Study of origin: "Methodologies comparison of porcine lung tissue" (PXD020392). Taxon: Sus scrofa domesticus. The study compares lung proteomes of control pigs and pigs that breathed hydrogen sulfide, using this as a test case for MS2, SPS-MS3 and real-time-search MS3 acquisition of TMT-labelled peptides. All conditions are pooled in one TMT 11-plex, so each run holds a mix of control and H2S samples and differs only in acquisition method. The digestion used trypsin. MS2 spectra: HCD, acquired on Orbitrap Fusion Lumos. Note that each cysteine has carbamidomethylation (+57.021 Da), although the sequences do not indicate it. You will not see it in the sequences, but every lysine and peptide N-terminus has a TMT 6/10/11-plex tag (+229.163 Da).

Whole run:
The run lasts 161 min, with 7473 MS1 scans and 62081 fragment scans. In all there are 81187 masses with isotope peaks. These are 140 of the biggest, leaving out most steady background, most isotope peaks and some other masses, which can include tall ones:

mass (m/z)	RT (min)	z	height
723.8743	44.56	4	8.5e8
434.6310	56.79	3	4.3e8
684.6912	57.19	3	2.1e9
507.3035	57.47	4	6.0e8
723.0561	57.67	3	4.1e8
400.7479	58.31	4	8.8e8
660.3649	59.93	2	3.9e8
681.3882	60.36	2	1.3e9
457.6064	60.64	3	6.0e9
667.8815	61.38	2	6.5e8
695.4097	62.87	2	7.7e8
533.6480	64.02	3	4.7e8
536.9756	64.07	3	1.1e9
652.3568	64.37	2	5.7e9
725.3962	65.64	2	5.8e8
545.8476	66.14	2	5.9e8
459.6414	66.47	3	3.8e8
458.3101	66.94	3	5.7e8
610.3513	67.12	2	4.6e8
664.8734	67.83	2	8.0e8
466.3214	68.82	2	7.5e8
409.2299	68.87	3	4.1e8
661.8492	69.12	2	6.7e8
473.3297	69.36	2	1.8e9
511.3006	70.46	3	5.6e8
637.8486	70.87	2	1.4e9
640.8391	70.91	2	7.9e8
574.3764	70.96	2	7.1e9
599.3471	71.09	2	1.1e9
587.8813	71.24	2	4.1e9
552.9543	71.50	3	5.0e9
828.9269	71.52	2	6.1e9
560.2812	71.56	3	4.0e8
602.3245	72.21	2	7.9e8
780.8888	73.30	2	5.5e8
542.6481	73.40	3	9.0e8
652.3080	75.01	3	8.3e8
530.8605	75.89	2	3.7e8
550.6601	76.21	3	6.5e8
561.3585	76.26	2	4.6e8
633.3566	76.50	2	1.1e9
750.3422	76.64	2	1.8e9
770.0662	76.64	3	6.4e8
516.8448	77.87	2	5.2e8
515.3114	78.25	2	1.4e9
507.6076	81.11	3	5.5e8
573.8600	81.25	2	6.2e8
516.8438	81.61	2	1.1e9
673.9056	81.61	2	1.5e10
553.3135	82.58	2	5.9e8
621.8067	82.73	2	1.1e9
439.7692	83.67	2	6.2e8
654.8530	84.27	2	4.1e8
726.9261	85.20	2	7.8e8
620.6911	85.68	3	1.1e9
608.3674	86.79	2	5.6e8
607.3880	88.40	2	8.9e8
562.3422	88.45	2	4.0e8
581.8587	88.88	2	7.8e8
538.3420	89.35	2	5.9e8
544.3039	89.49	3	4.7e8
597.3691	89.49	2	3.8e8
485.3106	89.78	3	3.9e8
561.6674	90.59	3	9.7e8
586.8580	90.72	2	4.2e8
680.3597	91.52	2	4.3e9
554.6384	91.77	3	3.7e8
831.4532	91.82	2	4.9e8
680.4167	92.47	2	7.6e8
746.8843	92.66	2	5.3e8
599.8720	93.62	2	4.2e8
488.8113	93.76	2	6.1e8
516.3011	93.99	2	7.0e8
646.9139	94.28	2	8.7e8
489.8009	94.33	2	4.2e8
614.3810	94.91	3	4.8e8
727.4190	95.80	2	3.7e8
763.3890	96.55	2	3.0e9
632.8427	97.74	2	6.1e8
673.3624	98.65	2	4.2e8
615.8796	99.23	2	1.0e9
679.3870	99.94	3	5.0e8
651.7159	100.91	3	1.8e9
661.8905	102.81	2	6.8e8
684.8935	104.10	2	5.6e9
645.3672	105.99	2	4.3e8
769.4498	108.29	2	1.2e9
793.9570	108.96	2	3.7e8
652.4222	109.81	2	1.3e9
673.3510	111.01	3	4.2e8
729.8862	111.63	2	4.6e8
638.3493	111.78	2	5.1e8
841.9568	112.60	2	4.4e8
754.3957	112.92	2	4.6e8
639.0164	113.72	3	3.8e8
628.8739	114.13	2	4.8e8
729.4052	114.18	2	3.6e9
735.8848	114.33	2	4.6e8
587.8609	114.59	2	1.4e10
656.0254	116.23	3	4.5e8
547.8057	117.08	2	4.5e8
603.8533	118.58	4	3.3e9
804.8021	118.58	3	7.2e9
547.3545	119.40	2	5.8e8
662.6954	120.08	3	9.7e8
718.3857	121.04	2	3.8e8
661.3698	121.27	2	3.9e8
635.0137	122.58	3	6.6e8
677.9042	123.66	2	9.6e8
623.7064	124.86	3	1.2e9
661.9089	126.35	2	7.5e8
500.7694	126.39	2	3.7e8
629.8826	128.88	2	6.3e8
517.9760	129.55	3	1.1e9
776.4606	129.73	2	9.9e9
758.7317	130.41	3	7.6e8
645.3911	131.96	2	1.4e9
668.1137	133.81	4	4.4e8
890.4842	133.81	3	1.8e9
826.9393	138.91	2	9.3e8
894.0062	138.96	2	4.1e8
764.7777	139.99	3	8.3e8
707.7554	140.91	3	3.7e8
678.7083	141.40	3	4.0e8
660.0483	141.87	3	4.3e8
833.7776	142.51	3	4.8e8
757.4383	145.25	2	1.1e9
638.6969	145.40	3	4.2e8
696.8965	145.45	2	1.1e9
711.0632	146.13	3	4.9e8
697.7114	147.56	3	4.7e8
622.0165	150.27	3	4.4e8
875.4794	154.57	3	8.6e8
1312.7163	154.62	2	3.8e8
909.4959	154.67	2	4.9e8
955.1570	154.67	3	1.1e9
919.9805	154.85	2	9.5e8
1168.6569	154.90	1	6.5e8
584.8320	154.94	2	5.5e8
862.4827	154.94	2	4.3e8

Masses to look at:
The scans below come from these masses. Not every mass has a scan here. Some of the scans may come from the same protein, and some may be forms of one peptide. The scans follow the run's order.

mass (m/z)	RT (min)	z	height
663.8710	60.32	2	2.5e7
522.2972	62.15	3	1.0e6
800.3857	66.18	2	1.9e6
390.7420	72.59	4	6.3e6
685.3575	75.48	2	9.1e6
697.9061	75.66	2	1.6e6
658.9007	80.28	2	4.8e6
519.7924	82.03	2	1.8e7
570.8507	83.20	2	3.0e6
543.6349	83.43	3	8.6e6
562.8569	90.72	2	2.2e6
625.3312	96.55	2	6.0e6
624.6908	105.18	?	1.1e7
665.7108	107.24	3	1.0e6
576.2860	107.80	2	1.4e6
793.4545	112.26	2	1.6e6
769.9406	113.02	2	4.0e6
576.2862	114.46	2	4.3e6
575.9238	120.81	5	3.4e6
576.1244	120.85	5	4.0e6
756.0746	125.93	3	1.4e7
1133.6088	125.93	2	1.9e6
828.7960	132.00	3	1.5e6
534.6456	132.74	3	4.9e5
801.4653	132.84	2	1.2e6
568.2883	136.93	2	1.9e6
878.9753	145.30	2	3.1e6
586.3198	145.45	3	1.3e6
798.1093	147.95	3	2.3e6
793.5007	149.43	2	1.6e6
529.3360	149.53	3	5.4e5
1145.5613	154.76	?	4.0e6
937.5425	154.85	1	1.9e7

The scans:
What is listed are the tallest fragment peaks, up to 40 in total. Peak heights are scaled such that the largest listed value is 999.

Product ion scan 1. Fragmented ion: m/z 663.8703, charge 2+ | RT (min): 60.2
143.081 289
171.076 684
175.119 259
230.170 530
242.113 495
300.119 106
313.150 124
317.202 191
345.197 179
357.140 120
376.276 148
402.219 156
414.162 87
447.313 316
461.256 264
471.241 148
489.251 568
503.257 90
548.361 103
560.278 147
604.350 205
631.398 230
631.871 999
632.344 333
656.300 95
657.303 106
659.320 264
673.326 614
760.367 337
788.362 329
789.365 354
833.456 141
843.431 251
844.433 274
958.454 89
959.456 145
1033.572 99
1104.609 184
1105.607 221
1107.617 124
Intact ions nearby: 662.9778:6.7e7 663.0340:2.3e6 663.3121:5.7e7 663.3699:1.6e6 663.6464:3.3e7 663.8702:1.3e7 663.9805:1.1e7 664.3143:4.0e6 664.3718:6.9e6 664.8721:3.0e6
Fragment ions: y1+ = 376.28 | y2+ = 447.31 | y3+ = 548.36 | b1+ = 317.20 | b4+ = 632.34 | y4-CH4SO+ = 631.40 | y6-CH4SO+ = 833.46 | a4+ = 604.35 | precursor-CH4SO++ = 631.87 | tag ion = 230.17
Sequence: SLSDM(ox)TAK, 0.90
From: ATP synthase peripheral stalk subunit OSCP, mitochondrial (ATP5PO, Q2EN81)

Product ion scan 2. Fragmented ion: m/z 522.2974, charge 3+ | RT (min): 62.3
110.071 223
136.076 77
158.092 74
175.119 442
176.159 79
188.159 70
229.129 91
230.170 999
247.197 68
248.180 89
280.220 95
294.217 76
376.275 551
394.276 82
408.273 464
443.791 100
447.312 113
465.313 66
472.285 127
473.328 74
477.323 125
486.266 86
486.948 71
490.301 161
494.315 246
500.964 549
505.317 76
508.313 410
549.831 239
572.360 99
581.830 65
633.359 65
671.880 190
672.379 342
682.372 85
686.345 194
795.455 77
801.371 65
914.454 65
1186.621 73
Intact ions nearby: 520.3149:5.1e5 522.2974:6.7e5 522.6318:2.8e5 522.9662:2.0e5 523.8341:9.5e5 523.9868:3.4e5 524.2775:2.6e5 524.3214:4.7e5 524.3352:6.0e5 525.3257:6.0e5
Fragment ions: y1+ = 175.12 | b1++ = 294.22 | b3++ = 408.27 | b4++ = 443.79 | b5++ = 508.31 | b6++ = 581.83 | y1-NH3+ = 158.09 | y4-CH4SO+ = 486.27 | y6-CH4SO+ = 686.35 | y7-CH4SO+ = 801.37 | y8-CH4SO+ = 914.45 | precursor-CH4SO+++ = 500.96 | tag ion = 230.17
Sequence: KIDAEM(ox)VER, 0.99
From: Uridine 5'-monophosphate synthase (UMPS, F1SQ55)

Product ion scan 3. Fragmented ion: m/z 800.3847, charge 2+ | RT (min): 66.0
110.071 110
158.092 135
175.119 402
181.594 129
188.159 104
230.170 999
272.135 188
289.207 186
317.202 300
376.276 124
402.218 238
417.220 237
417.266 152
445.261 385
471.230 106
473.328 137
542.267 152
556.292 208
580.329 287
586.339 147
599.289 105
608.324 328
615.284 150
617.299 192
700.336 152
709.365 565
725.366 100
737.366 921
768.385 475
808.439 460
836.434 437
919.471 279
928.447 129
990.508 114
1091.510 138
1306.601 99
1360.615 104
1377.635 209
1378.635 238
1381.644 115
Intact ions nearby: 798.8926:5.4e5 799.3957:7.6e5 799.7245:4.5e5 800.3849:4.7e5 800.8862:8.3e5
Fragment ions: y1+ = 175.12 | y3+ = 417.22 | y5+ = 617.30 | b1+ = 317.20 | b2+ = 445.26 | b3+ = 608.32 | b4+ = 737.37 | b5+ = 836.43 | y1-NH3+ = 158.09 | y2-NH3+ = 272.14 | y5-H2O+ = 599.29 | y6-CH4SO+ = 700.34 | y8-CH4SO+ = 928.45 | y9-CH4SO+ = 1091.51 | b6-CH4SO+ = 919.47 | b7-CH4SO+ = 990.51 | a1+ = 289.21 | a2+ = 417.27 | a3+ = 580.33 | a5+ = 808.44 | precursor-CH4SO++ = 768.39 | tag ion = 230.17
Sequence: SQYEVM(ox)AEQNR, 0.99
From: Keratin, type I cytoskeletal 19 (A0A480NN13) (or a close relative)

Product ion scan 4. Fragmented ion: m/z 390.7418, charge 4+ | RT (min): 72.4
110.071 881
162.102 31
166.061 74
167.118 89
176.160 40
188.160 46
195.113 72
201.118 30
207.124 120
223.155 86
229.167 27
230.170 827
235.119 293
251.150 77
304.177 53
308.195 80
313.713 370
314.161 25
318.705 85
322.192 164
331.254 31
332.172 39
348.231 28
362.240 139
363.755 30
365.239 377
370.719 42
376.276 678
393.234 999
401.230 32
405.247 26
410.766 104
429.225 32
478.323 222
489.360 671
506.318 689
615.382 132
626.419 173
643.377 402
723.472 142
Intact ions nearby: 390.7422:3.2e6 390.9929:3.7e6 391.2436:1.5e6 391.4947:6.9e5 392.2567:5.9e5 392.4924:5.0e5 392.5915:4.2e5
Fragment ions: y1+ = 376.28 | y2+ = 489.36 | y3+ = 626.42 | y3++ = 313.71 | y4+ = 723.47 | y4++ = 362.24 | y5++ = 410.77 | b1+ = 393.23 | b2+ = 506.32 | b3+ = 643.38 | b3++ = 322.19 | b4++ = 370.72 | a1+ = 365.24 | a2+ = 478.32 | a3+ = 615.38 | internal-PP-CO = 167.12 | internal-PP = 195.11 | internal-HP-CO = 207.12 | internal-LH-CO = 223.16 | internal-HP = 235.12 | internal-LH = 251.15 | internal-HPP = 332.17 | internal-HPPP = 429.23 | immonium H = 110.07 | tag ion = 230.17
Sequence: YLHPPPHLK, 0.99
From: Muscleblind like splicing regulator 1 (MBNL1, A0A8D1IC69)

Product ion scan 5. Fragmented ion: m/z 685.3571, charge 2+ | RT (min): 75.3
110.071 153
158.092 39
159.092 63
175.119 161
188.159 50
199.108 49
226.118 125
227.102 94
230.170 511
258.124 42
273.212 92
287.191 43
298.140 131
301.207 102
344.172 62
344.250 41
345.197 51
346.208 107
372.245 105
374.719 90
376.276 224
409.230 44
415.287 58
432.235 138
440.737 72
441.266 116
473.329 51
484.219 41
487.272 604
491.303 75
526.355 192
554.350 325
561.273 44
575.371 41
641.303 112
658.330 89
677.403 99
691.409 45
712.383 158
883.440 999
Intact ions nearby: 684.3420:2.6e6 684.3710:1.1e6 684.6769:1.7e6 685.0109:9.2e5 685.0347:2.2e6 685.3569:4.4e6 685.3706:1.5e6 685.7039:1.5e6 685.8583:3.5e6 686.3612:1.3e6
Fragment ions: y1+ = 175.12 | y3+ = 432.24 | y4+ = 561.27 | y5+ = 658.33 | y7+ = 883.44 | b1+ = 301.21 | b2+ = 372.25 | b3+ = 487.27 | b5+ = 712.38 | y1-NH3+ = 158.09 | y2-NH3+ = 344.17 | y5-NH3+ = 641.30 | a1+ = 273.21 | a2+ = 344.25 | internal-PE-CO = 199.11 | internal-PQ = 226.12 | internal-PE = 227.10 | internal-AW = 258.12 | internal-PEA = 298.14 | internal-PEAW = 484.22 | immonium W = 159.09 | tag ion = 230.17
Sequence: AADPQPEAWR, 0.99
From: Heparan-alpha-glucosaminide N-acetyltransferase catalytic domain-containing protein (A0A4X1UBC6)
Probably mixed in: GPGLHGCQPGSVSVDK, 3+, precursor 685.04. Ions: y1+ = 376.28 | b3+ = 441.27 | y2+ = 491.30 | b4+ = 554.35 | y4+ = 677.40 | b5+ = 691.41

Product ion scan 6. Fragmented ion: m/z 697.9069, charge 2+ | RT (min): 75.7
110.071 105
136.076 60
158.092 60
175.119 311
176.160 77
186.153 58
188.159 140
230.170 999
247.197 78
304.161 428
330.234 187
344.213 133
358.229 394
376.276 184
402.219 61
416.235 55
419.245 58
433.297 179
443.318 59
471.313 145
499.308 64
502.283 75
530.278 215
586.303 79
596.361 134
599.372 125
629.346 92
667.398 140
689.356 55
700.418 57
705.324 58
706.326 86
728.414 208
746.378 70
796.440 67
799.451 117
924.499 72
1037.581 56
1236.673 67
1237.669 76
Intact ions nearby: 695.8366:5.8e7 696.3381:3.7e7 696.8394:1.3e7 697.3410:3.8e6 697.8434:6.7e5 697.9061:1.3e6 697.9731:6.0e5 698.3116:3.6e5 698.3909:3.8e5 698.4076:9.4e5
Fragment ions: y1+ = 376.28 | y2+ = 433.30 | y3+ = 596.36 | y4+ = 667.40 | y5+ = 796.44 | y6+ = 924.50 | y7+ = 1037.58 | b1+ = 358.23 | b2+ = 471.31 | b3+ = 599.37 | b4+ = 728.41 | b5+ = 799.45 | a1+ = 330.23 | a2+ = 443.32 | a4+ = 700.42 | immonium Y = 136.08 | tag ion = 230.17
Sequence: QIQEAYGK, 0.99
From: Inhibitor of growth family member 4 (ING4, A0A4X1UTF7)

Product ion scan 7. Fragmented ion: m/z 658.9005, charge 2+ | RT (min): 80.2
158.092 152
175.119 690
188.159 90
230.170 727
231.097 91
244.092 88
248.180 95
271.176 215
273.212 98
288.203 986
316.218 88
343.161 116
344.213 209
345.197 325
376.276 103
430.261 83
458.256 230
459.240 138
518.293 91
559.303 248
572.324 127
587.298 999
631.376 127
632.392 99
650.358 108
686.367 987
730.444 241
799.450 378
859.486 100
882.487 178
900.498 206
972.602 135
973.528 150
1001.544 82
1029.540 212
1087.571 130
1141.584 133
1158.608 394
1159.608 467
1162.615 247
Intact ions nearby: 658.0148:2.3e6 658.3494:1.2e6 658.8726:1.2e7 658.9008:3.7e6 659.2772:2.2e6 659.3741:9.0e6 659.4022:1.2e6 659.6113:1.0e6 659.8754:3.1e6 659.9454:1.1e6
Fragment ions: y1+ = 376.28 | y3+ = 632.39 | y6+ = 972.60 | b1+ = 345.20 | b2+ = 459.24 | b3+ = 572.32 | tag ion = 230.17
Sequence: N(deam)NLIQQK, 0.45; or NN(deam)LIQQK, 0.05
These differ only in where the modification sits.
From: Muscleblind like splicing regulator 1 (MBNL1, A0A8D1IC69), if the peptide is right

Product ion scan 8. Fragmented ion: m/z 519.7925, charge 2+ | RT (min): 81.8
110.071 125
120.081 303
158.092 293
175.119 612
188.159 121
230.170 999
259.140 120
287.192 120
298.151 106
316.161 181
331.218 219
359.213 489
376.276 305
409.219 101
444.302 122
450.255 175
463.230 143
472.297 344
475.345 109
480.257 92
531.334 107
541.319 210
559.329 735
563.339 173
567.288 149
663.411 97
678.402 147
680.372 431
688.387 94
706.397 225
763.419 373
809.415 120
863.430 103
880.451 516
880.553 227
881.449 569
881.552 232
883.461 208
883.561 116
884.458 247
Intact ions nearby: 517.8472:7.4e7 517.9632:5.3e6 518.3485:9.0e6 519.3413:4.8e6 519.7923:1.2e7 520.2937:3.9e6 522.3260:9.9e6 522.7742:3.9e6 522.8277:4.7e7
Fragment ions: y1+ = 175.12 | y4+ = 480.26 | y5+ = 567.29 | y6+ = 680.37 | b1+ = 359.21 | b2+ = 472.30 | b3+ = 559.33 | b4+ = 706.40 | b5+ = 763.42 | y1-NH3+ = 158.09 | y2-NH3+ = 259.14 | y3-NH3+ = 316.16 | y4-NH3+ = 463.23 | b3-H2O+ = 541.32 | b4-H2O+ = 688.39 | a1+ = 331.22 | a2+ = 444.30 | a3+ = 531.33 | a4+ = 678.40 | immonium F = 120.08 | tag ion = 230.17
Sequence: ELSFGTR, 0.99
From: Uridine 5'-monophosphate synthase (UMPS, F1SQ55)

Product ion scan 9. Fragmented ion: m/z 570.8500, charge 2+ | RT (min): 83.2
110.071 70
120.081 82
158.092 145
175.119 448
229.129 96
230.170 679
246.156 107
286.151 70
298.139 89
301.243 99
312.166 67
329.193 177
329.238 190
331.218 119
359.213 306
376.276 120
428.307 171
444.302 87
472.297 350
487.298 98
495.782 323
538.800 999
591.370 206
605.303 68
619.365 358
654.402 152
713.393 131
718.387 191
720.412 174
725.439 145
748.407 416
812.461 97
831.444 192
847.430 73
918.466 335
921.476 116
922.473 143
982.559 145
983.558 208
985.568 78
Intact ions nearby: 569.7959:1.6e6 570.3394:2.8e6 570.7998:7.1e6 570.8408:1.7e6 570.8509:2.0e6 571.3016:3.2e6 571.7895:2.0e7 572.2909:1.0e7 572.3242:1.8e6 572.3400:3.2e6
Fragment ions: y1+ = 175.12 | y4+ = 487.30 | y6+ = 713.39 | y7+ = 812.46 | b1+ = 329.24 | b2+ = 428.31 | b4+ = 654.40 | b5+ = 725.44 | y1-NH3+ = 158.09 | y2-NH3+ = 286.15 | a1+ = 301.24 | internal-PEA = 298.14 | tag ion = 230.17
Sequence: VVPEALQR, 0.99
From: [F-actin]-monooxygenase MICAL1 (MICAL1, A0A8D0KH97)

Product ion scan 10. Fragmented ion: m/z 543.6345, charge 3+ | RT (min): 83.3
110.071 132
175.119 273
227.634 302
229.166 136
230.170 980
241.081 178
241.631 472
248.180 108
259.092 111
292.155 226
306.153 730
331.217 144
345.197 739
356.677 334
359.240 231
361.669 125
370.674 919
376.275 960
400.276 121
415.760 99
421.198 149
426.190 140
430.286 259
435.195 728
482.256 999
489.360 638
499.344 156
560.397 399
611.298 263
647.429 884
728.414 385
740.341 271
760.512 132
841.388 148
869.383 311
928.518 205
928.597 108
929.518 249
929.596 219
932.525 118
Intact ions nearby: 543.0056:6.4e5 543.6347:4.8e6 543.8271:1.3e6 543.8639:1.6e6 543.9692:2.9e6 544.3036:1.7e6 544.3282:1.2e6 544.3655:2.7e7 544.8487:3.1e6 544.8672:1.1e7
Fragment ions: y1+ = 376.28 | y2+ = 489.36 | y3+ = 560.40 | y4+ = 647.43 | y5+ = 760.51 | b1+ = 345.20 | b2+ = 482.26 | b2++ = 241.63 | b3+ = 611.30 | b3++ = 306.15 | b4+ = 740.34 | b4++ = 370.67 | b5+ = 869.38 | b5++ = 435.20 | b4-H2O++ = 361.67 | b5-H2O++ = 426.19 | a5+ = 841.39 | internal-EE-H2O = 241.08 | internal-EE = 259.09 | immonium H = 110.07 | tag ion = 230.17
Sequence: N(deam)HEEEISALK, 0.99
From: Keratin, type I cytoskeletal 19 (A0A480NN13) (or a close relative)

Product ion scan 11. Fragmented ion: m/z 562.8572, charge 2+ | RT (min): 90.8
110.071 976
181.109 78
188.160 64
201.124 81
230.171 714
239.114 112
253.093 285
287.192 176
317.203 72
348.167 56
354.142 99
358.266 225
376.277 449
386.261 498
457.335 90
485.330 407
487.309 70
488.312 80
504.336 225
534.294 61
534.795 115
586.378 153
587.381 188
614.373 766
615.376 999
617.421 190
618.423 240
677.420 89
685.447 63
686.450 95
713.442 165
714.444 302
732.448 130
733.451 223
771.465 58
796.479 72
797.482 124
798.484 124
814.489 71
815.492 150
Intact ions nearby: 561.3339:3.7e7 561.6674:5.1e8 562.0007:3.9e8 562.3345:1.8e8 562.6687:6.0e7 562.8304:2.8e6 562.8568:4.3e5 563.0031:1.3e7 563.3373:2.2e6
Fragment ions: no ion series assigned
Sequence: unknown
Seems to contain ions of: GVVEVTHDLQK, 3+, precursor 561.67. Ions: y1+ = 376.28 | b2+ = 386.26 | b3+ = 485.33 | y2+ = 504.34 | b4+ = 614.37 | y3+ = 617.42 | b5+ = 713.44 | y4+ = 732.45 | b6+ = 814.49

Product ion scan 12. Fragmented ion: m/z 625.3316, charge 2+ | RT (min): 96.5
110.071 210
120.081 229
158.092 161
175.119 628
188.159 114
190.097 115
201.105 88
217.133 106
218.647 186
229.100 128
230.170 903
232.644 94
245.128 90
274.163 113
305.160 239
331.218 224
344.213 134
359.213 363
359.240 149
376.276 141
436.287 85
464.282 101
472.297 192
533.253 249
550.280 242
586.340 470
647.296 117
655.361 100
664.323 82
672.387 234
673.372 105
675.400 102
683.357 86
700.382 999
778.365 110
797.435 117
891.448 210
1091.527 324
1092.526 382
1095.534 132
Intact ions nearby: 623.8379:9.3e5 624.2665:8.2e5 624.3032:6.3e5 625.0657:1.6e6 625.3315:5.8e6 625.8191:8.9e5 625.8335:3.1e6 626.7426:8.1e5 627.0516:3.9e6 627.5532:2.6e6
Fragment ions: y1+ = 175.12 | y4+ = 550.28 | y5+ = 664.32 | y6+ = 778.37 | y7+ = 891.45 | b1+ = 359.21 | b2+ = 472.30 | b3+ = 586.34 | b4+ = 700.38 | b5+ = 797.44 | y1-NH3+ = 158.09 | y2-NH3+ = 305.16 | y4-NH3+ = 533.25 | y5-NH3+ = 647.30 | b4-NH3+ = 683.36 | a1+ = 331.22 | a4+ = 672.39 | internal-PM-CO = 201.11 | internal-PM = 229.10 | immonium F = 120.08 | tag ion = 230.17
Sequence: EINNPMFR, 0.99
From: U2 snRNP-associated SURP motif-containing protein (U2SURP, A0A4X1T6Q6)

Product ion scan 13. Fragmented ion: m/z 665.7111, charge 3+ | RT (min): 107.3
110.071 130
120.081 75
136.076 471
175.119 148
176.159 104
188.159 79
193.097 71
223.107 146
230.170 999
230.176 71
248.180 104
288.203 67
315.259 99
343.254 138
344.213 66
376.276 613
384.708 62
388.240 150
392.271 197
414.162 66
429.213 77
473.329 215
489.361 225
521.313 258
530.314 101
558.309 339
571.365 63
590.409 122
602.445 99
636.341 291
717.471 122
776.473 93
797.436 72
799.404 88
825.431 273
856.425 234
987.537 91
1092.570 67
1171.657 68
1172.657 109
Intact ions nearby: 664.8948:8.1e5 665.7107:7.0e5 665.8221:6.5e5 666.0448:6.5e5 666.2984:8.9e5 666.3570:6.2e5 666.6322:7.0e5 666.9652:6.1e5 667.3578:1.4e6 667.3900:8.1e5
Fragment ions: y1+ = 376.28 | y2+ = 489.36 | y3+ = 602.45 | y4+ = 717.47 | b2+ = 388.24 | b4+ = 558.31 | b7+ = 825.43 | a4+ = 530.31 | a7+ = 797.44 | tag ion = 230.17
Sequence: GTP(ox)GPP(ox)GPP(ox)GSVDLLK, 0.65
From: Collagen IV NC1 domain-containing protein (A0A8D1S3K9), if the peptide is right

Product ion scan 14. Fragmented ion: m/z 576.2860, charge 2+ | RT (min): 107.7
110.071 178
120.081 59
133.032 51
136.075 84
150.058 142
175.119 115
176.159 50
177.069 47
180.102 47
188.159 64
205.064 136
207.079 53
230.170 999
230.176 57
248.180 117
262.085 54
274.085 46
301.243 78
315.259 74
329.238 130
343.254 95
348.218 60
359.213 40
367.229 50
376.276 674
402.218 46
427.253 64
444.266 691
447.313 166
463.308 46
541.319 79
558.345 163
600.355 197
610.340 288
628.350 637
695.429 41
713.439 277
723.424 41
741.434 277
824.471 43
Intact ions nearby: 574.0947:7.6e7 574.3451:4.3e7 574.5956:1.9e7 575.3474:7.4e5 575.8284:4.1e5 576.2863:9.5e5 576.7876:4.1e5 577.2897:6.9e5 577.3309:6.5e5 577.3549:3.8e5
Fragment ions: y1+ = 150.06 | y2+ = 207.08 | b1+ = 329.24 | b2+ = 444.27 | b3+ = 541.32 | b4+ = 628.35 | b5+ = 741.43 | b4-H2O+ = 610.34 | b5-H2O+ = 723.42 | b6-CH4SO+ = 824.47 | a1+ = 301.24 | a4+ = 600.36 | a5+ = 713.44 | internal-M(ox)GG = 262.09 | tag ion = 230.17
Sequence: VDPSIM(ox)GGM, 0.98
From: ATP synthase peripheral stalk subunit OSCP, mitochondrial (ATP5PO, Q2EN81)

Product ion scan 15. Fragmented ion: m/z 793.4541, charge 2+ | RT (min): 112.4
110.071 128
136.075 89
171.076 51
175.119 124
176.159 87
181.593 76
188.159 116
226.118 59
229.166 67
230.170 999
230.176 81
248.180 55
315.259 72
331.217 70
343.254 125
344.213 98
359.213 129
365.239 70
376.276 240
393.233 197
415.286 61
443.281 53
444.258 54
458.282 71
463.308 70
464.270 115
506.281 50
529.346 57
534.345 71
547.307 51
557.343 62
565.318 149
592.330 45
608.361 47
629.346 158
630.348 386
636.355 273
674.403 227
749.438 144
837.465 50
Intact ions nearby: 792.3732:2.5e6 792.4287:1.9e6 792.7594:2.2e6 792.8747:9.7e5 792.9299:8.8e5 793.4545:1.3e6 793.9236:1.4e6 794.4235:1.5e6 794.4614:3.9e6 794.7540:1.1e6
Fragment ions: y1+ = 376.28 | y2+ = 463.31 | y3+ = 534.35 | y5+ = 674.40 | y6+ = 837.47 | b1+ = 393.23 | b2+ = 464.27 | b3+ = 565.32 | b4+ = 636.36 | b5+ = 749.44 | b3-H2O+ = 547.31 | a1+ = 365.24 | a4+ = 608.36 | immonium Y = 136.08 | tag ion = 230.17
Sequence: YATALYS(-h2o)AASK, 0.90
From: ATP synthase peripheral stalk subunit OSCP, mitochondrial (ATP5PO, Q2EN81)

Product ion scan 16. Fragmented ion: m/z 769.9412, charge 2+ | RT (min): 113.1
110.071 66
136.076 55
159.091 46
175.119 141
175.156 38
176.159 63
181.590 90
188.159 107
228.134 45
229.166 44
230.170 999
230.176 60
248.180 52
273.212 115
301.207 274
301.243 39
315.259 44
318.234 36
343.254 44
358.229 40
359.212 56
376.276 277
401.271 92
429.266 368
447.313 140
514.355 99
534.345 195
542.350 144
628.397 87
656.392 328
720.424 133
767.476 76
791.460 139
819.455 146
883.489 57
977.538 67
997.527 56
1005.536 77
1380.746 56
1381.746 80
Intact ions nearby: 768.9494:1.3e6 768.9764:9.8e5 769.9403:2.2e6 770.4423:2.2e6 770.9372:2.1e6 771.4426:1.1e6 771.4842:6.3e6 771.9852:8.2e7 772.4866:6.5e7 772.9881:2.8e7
Fragment ions: y1+ = 376.28 | y2+ = 447.31 | y3+ = 534.35 | y4+ = 720.42 | y5+ = 883.49 | y6+ = 997.53 | b1+ = 301.21 | b2+ = 429.27 | b3+ = 542.35 | b4+ = 656.39 | b5+ = 819.46 | b6+ = 1005.54 | a1+ = 273.21 | a2+ = 401.27 | a3+ = 514.36 | a4+ = 628.40 | a5+ = 791.46 | a6+ = 977.54 | internal-LN = 228.13 | immonium Y = 136.08 | immonium W = 159.09 | tag ion = 230.17
Sequence: AQLNYWSAK, 0.99
From: [F-actin]-monooxygenase MICAL1 (MICAL1, A0A8D0KH97)

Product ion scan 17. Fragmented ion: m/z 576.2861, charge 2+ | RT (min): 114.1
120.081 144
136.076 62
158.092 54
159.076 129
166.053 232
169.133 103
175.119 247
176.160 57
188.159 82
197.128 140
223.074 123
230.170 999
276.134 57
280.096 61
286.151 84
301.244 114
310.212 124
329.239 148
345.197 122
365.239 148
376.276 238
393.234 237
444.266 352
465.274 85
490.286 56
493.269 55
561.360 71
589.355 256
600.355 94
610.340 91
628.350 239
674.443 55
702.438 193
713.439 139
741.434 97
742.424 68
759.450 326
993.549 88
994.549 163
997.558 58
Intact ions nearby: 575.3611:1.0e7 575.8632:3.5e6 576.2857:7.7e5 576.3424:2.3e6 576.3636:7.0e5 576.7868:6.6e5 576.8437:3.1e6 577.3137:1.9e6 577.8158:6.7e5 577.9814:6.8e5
Same precursor as scan 14, but 6 min later. A modification may sit on another residue here, which would move the fragments between the two sites. Recurring here: scan 14's b1+, b2+, b4+ and b5+.
Fragment ions: y1+ = 166.05 | y2+ = 223.07 | y3+ = 280.10 | b1+ = 329.24 | b2+ = 444.27 | b4+ = 628.35 | b5+ = 741.43 | y2-CH4SO+ = 159.08 | b4-H2O+ = 610.34 | a1+ = 301.24 | a4+ = 600.36 | a5+ = 713.44 | tag ion = 230.17
Sequence: VDPSIMGGM(ox), 0.99
From: ATP synthase peripheral stalk subunit OSCP, mitochondrial (ATP5PO, Q2EN81)

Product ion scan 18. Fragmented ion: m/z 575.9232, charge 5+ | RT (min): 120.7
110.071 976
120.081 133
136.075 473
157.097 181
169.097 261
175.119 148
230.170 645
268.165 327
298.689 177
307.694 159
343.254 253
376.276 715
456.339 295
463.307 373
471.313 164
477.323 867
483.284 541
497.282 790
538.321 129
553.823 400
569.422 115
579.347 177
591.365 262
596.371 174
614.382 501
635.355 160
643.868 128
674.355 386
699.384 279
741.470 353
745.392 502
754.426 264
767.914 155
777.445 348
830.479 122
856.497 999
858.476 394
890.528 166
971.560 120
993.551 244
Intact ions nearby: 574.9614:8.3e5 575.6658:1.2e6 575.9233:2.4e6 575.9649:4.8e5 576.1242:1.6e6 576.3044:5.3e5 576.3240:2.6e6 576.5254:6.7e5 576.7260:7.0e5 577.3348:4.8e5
Fragment ions: y1+ = 376.28 | y2+ = 477.32 | y3+ = 614.38 | y3++ = 307.69 | y4+ = 777.45 | y5+ = 890.53 | y8++ = 579.35 | b1+ = 343.25 | b2+ = 456.34 | b3+ = 569.42 | b5+ = 741.47 | b6+ = 856.50 | b7+ = 993.55 | b7++ = 497.28 | b8++ = 553.82 | b9++ = 635.36 | b10++ = 699.38 | b11++ = 767.91 | y3-H2O+ = 596.37 | y3-H2O++ = 298.69 | internal-PA = 169.10 | internal-PAV = 268.17 | immonium H = 110.07 | immonium Y = 136.08 | tag ion = 230.17
Sequence: LLLGDDHLYQHPSPAVLYHTK, 0.99
From: Heparan-alpha-glucosaminide N-acetyltransferase catalytic domain-containing protein (A0A4X1UBC6)

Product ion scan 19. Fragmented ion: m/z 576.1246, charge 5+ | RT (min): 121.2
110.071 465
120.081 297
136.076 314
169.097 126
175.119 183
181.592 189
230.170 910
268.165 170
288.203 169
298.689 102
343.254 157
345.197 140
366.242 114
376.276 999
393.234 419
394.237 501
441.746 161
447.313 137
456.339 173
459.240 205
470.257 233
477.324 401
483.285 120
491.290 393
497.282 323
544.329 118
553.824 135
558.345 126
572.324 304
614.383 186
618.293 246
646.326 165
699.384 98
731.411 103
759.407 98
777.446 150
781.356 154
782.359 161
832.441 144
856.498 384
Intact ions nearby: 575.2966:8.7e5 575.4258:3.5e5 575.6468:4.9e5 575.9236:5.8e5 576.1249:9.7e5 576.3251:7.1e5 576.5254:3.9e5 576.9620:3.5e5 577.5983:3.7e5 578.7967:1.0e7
Fragment ions: y1+ = 376.28 | y2+ = 477.32 | y3+ = 614.38 | y4+ = 777.45 | b1+ = 343.25 | b2+ = 456.34 | b6+ = 856.50 | b7++ = 497.28 | b8++ = 553.82 | b10++ = 699.38 | y3-H2O++ = 298.69 | y11-NH3++ = 731.41 | b11-NH3++ = 759.41 | precursor-H2O^5 = 572.32 | internal-PA = 169.10 | internal-PAV = 268.17 | immonium H = 110.07 | immonium Y = 136.08 | tag ion = 230.17
Sequence: LLLGDDHLYQHPSPAVLYHTK at M+1, 0.99
From: Heparan-alpha-glucosaminide N-acetyltransferase catalytic domain-containing protein (A0A4X1UBC6)

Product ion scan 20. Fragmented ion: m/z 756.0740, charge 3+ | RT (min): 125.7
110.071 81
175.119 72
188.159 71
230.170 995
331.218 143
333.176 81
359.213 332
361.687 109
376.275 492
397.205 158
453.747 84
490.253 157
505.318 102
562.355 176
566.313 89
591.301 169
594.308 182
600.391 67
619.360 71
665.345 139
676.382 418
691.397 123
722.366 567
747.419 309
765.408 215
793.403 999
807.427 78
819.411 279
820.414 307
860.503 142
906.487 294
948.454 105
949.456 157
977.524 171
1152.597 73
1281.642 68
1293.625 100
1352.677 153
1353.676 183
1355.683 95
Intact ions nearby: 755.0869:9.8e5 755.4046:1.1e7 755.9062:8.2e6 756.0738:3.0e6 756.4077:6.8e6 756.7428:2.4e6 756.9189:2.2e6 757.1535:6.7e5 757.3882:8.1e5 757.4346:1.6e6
Fragment ions: y1+ = 376.28 | y2+ = 505.32 | y3+ = 619.36 | y4+ = 676.38 | y5+ = 747.42 | y6+ = 860.50 | b4+ = 594.31 | b5+ = 665.35 | b6+ = 722.37 | b7+ = 793.40 | b8+ = 906.49 | b9+ = 977.52 | b13+ = 1293.63 | a4+ = 566.31 | a7+ = 765.41 | tag ion = 230.17
Sequence: SGGYAGALAGSDGLLAGNEK, 0.99
From: Keratin, type I cytoskeletal 19 (A0A480NN13) (or a close relative)

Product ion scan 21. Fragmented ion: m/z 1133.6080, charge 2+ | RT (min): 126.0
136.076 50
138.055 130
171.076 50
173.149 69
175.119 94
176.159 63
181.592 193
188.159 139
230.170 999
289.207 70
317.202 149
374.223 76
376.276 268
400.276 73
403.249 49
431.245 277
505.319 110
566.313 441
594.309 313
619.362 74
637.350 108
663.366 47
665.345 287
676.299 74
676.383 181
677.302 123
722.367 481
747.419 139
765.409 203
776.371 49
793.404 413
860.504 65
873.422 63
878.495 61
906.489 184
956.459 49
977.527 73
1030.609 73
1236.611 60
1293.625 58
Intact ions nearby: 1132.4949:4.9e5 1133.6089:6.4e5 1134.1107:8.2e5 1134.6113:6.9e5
The same neutral mass as scan 20, in a different charge state and at about the same time. Shared peaks include scan 20's b9+, b13+, y1+, y2+, y3+, y4+, y5+ and y6+.
Fragment ions: y1+ = 376.28 | y2+ = 505.32 | y3+ = 619.36 | y4+ = 676.38 | y5+ = 747.42 | y6+ = 860.50 | y8+ = 1030.61 | b1+ = 317.20 | b2+ = 374.22 | b3+ = 431.25 | b4+ = 594.31 | b5+ = 665.35 | b6+ = 722.37 | b7+ = 793.40 | b8+ = 906.49 | b9+ = 977.53 | b12+ = 1236.61 | b13+ = 1293.63 | a1+ = 289.21 | a3+ = 403.25 | a4+ = 566.31 | a5+ = 637.35 | a7+ = 765.41 | a8+ = 878.50 | immonium Y = 136.08 | tag ion = 230.17
Sequence: SGGYAGALAGSDGLLAGNEK, 0.99
From: Keratin, type I cytoskeletal 19 (A0A480NN13) (or a close relative)

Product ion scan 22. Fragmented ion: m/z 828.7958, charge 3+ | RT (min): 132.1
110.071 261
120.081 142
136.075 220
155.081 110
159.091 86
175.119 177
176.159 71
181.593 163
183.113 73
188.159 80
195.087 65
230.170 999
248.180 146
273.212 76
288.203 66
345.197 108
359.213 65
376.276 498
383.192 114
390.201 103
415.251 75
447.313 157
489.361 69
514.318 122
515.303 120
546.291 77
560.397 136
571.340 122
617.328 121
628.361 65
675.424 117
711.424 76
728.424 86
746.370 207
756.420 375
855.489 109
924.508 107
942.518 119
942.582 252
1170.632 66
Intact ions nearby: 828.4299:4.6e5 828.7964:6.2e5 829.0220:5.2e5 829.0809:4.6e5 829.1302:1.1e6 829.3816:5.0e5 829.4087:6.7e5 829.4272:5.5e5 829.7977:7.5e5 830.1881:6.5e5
Fragment ions: y1+ = 376.28 | y2+ = 447.31 | y3+ = 560.40 | y4+ = 675.42 | y7+ = 942.58 | b2+ = 415.25 | b3+ = 514.32 | b4+ = 571.34 | b5+ = 628.36 | b6+ = 756.42 | b7+ = 855.49 | b8+ = 942.52 | b10+ = 1170.63 | b8-H2O+ = 924.51 | a6+ = 728.42 | internal-PGID = 383.19 | tag ion = 230.17
Sequence: GQVGGQVSVEVDSAPGIDLAK, 0.99
From: Keratin, type I cytoskeletal 19 (A0A480NN13) (or a close relative)

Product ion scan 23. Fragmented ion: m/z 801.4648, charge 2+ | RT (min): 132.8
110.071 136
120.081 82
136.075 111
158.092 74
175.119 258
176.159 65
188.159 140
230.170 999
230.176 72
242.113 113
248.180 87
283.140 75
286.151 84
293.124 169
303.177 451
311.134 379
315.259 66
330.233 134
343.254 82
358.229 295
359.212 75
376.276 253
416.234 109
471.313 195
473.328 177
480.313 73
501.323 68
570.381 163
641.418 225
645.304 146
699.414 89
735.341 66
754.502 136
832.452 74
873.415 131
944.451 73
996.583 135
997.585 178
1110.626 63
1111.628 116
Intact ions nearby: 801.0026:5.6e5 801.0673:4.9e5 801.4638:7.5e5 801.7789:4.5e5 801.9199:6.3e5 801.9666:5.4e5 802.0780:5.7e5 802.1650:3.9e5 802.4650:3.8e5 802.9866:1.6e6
Fragment ions: y1+ = 175.12 | y2+ = 303.18 | y6+ = 735.34 | b1+ = 358.23 | b2+ = 471.31 | b3+ = 570.38 | b4+ = 641.42 | b5+ = 754.50 | y1-NH3+ = 158.09 | y2-NH3+ = 286.15 | a1+ = 330.23 | immonium Y = 136.08 | tag ion = 230.17
Sequence: QLVALIPYGDQR, 0.99
From: Transmembrane protein 106A (TMEM106A, A0A8D0SK92)

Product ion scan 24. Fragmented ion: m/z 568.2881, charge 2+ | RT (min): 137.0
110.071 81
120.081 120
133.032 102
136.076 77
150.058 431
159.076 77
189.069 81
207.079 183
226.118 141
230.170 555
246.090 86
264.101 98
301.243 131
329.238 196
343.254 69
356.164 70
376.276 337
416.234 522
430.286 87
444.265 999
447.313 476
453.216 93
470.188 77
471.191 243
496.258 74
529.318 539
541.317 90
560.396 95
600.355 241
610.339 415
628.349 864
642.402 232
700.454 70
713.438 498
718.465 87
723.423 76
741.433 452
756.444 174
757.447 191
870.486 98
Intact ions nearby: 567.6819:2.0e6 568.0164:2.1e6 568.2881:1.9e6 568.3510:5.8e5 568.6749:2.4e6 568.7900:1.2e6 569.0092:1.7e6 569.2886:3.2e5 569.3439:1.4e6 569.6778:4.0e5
Compared with scan 14, this peptide measures about 16.00 Da lighter. Recurring here: that scan's b1+, b2+, b3+, b4+, b5+, y1+ and y2+.
Fragment ions: y1+ = 150.06 | y2+ = 207.08 | y3+ = 264.10 | b1+ = 329.24 | b2+ = 444.27 | b3+ = 541.32 | b4+ = 628.35 | b5+ = 741.43 | y2-H2O+ = 189.07 | y3-H2O+ = 246.09 | b4-H2O+ = 610.34 | b5-H2O+ = 723.42 | a1+ = 301.24 | a4+ = 600.36 | a5+ = 713.44 | tag ion = 230.17
Sequence: VDPSIMGGM, 0.99
From: ATP synthase peripheral stalk subunit OSCP, mitochondrial (ATP5PO, Q2EN81)

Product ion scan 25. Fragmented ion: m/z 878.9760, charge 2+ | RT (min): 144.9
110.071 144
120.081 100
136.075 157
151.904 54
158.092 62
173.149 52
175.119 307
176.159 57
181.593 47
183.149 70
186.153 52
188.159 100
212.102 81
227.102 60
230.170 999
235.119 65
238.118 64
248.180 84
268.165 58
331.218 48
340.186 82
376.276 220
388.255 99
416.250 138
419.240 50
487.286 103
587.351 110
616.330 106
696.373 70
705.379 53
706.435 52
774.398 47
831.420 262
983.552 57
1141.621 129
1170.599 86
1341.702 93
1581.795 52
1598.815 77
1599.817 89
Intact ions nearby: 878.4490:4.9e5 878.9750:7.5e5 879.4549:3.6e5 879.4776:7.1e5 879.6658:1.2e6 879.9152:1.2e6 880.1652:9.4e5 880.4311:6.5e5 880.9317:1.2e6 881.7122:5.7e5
Fragment ions: y1+ = 175.12 | y5+ = 587.35 | y9+ = 983.55 | y11+ = 1141.62 | y13+ = 1341.70 | b1+ = 416.25 | b2+ = 487.29 | b3+ = 616.33 | b5+ = 774.40 | b6+ = 831.42 | b9+ = 1170.60 | y1-NH3+ = 158.09 | a1+ = 388.26 | internal-GPL = 268.17 | internal-PLE = 340.19 | tag ion = 230.17
Sequence: WAEGTGPLEVLAER, 0.99
From: [F-actin]-monooxygenase MICAL1 (MICAL1, A0A8D0KH97)

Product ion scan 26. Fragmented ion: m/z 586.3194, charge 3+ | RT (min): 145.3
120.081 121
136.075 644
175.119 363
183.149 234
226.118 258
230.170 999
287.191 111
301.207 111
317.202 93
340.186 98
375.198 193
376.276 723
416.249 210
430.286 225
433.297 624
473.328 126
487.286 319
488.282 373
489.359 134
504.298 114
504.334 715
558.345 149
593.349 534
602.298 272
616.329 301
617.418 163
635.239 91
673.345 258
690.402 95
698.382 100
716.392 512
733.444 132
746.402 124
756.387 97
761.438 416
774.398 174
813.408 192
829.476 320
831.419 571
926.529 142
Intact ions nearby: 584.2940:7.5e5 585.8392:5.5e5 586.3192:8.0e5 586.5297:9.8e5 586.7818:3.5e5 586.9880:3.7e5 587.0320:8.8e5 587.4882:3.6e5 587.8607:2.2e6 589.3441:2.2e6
Same neutral mass as scan 25, at another charge and at about the same time. Recurring here: that scan's b1+, b2+, b3+, b5+, b6+ and y1+.
Fragment ions: y1+ = 175.12 | y3+ = 375.20 | y4+ = 488.28 | y6+ = 716.39 | y7+ = 829.48 | y8+ = 926.53 | b1+ = 416.25 | b2+ = 487.29 | b3+ = 616.33 | b4+ = 673.35 | b5+ = 774.40 | b6+ = 831.42 | y6-H2O+ = 698.38 | b5-H2O+ = 756.39 | b6-H2O+ = 813.41 | a5+ = 746.40 | internal-PLE = 340.19 | tag ion = 230.17
Sequence: WAEGTGPLEVLAER, 0.99
From: [F-actin]-monooxygenase MICAL1 (MICAL1, A0A8D0KH97)

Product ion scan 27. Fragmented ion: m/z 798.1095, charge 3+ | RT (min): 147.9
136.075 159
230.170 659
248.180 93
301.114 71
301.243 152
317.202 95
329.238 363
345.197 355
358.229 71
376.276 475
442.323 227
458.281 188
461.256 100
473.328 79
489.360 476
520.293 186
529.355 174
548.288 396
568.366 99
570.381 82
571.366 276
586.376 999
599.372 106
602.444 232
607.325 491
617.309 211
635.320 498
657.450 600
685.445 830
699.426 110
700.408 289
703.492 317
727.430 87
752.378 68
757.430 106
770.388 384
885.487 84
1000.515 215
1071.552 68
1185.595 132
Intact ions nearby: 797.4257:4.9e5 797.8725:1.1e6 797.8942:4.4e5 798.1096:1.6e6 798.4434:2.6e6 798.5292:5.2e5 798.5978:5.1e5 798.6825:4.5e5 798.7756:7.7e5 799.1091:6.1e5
Fragment ions: y1+ = 376.28 | y2+ = 489.36 | y3+ = 602.44 | y4+ = 703.49 | b1+ = 345.20 | b2+ = 458.28 | b3+ = 571.37 | b4+ = 700.41 | b5+ = 757.43 | b6+ = 885.49 | b7+ = 1000.52 | b8+ = 1071.55 | b9+ = 1185.60 | a1+ = 317.20 | internal-GQD = 301.11 | immonium Y = 136.08 | tag ion = 230.17
Sequence: N(deam)LLEGQDANYNNLTIIK, 0.99
From: Keratin, type I cytoskeletal 19 (A0A480NN13) (or a close relative)

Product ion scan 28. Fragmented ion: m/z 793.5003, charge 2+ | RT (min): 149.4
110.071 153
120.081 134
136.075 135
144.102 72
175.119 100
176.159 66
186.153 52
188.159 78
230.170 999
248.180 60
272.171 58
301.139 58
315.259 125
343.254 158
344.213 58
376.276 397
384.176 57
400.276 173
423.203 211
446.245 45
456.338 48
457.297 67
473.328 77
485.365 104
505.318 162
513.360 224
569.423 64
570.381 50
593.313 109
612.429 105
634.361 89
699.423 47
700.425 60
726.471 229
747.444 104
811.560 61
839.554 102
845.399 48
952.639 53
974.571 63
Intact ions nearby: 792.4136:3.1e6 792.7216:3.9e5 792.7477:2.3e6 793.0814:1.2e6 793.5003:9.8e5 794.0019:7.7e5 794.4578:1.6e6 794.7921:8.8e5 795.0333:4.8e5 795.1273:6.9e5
Fragment ions: y1+ = 376.28 | y2+ = 505.32 | y3+ = 634.36 | y4+ = 747.44 | y6+ = 974.57 | b1+ = 343.25 | b2+ = 400.28 | b3+ = 513.36 | b4+ = 612.43 | b5+ = 726.47 | b6+ = 839.55 | b7+ = 952.64 | a1+ = 315.26 | a3+ = 485.37 | a6+ = 811.56 | tag ion = 230.17
Sequence: LGLVNIIEEK, 0.99
From: U2 snRNP-associated SURP motif-containing protein (U2SURP, A0A4X1T6Q6)

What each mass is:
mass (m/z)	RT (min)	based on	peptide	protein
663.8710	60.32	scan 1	SLSDM(ox)TAK	ATP5PO
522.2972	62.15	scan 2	KIDAEM(ox)VER	UMPS
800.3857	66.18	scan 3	SQYEVM(ox)AEQNR	Keratin, type I cytoskeletal 19 (A0A480NN13) (or a close relative)
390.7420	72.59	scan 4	YLHPPPHLK	MBNL1
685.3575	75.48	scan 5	AADPQPEAWR	Heparan-alpha-glucosaminide N-acetyltransferase catalytic domain-containing protein (A0A4X1UBC6)
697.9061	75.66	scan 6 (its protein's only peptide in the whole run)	QIQEAYGK	ING4 (rests on one peptide)
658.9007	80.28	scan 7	N(deam)NLIQQK (only a guess)	MBNL1, if the peptide is right
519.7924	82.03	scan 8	ELSFGTR	UMPS
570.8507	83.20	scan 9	VVPEALQR	MICAL1
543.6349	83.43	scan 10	N(deam)HEEEISALK	Keratin, type I cytoskeletal 19 (A0A480NN13) (or a close relative)
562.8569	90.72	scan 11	unlabelled	-
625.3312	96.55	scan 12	EINNPMFR	U2SURP
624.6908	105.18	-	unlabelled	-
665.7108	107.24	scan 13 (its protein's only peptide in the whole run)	GTP(ox)GPP(ox)GPP(ox)GSVDLLK (uncertain)	Collagen IV NC1 domain-containing protein (A0A8D1S3K9), if the peptide is right (rests on one peptide)
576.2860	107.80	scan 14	VDPSIM(ox)GGM	ATP5PO
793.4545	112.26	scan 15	YATALYS(-h2o)AASK	ATP5PO
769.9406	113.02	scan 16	AQLNYWSAK	MICAL1
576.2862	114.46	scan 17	VDPSIMGGM(ox)	ATP5PO
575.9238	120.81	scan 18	LLLGDDHLYQHPSPAVLYHTK	Heparan-alpha-glucosaminide N-acetyltransferase catalytic domain-containing protein (A0A4X1UBC6)
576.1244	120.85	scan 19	LLLGDDHLYQHPSPAVLYHTK at M+1	Heparan-alpha-glucosaminide N-acetyltransferase catalytic domain-containing protein (A0A4X1UBC6)
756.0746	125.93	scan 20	SGGYAGALAGSDGLLAGNEK	Keratin, type I cytoskeletal 19 (A0A480NN13) (or a close relative)
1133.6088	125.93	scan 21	SGGYAGALAGSDGLLAGNEK	Keratin, type I cytoskeletal 19 (A0A480NN13) (or a close relative)
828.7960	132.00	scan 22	GQVGGQVSVEVDSAPGIDLAK	Keratin, type I cytoskeletal 19 (A0A480NN13) (or a close relative)
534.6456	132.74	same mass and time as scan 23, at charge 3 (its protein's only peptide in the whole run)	QLVALIPYGDQR	TMEM106A (rests on one peptide)
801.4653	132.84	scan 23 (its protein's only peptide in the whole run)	QLVALIPYGDQR	TMEM106A (rests on one peptide)
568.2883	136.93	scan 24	VDPSIMGGM	ATP5PO
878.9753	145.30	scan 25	WAEGTGPLEVLAER	MICAL1
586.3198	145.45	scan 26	WAEGTGPLEVLAER	MICAL1
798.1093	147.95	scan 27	N(deam)LLEGQDANYNNLTIIK	Keratin, type I cytoskeletal 19 (A0A480NN13) (or a close relative)
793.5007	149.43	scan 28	LGLVNIIEEK	U2SURP
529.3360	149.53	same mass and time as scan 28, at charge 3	LGLVNIIEEK	U2SURP
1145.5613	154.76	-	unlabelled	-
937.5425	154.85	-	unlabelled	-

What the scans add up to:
- Scans 1, 14, 15, 17 and 24: 3 peptides of ATP synthase peripheral stalk subunit OSCP, mitochondrial (ATP5PO, Q2EN81). These scans cover residues 41-51, 91-98 and 177-185 of its 213 residues.
- Scans 2 and 8: 2 peptides of Uridine 5'-monophosphate synthase (UMPS, F1SQ55). These scans cover residues 188-196 and 224-230 of its 516 residues.
- Scans 3, 10, 20, 21, 22 and 27: 5 peptides of Keratin, type I cytoskeletal 19 (A0A480NN13). These scans cover residues 70-89, 225-255, 262-272 and 390-406 of its 408 residues.
- Scans 5, 18 and 19: 2 peptides of Heparan-alpha-glucosaminide N-acetyltransferase catalytic domain-containing protein (A0A4X1UBC6). These scans cover residues 214-223 and 436-456 of its 626 residues.
- Scans 9, 16, 25 and 26: 3 peptides of [F-actin]-monooxygenase MICAL1 (MICAL1, A0A8D0KH97). These scans cover residues 53-61, 325-332 and 423-436 of its 1122 residues.
- Scans 12 and 28: 2 peptides of U2 snRNP-associated SURP motif-containing protein (U2SURP, A0A4X1T6Q6). These scans cover residues 453-460 and 676-685 of its 1029 residues.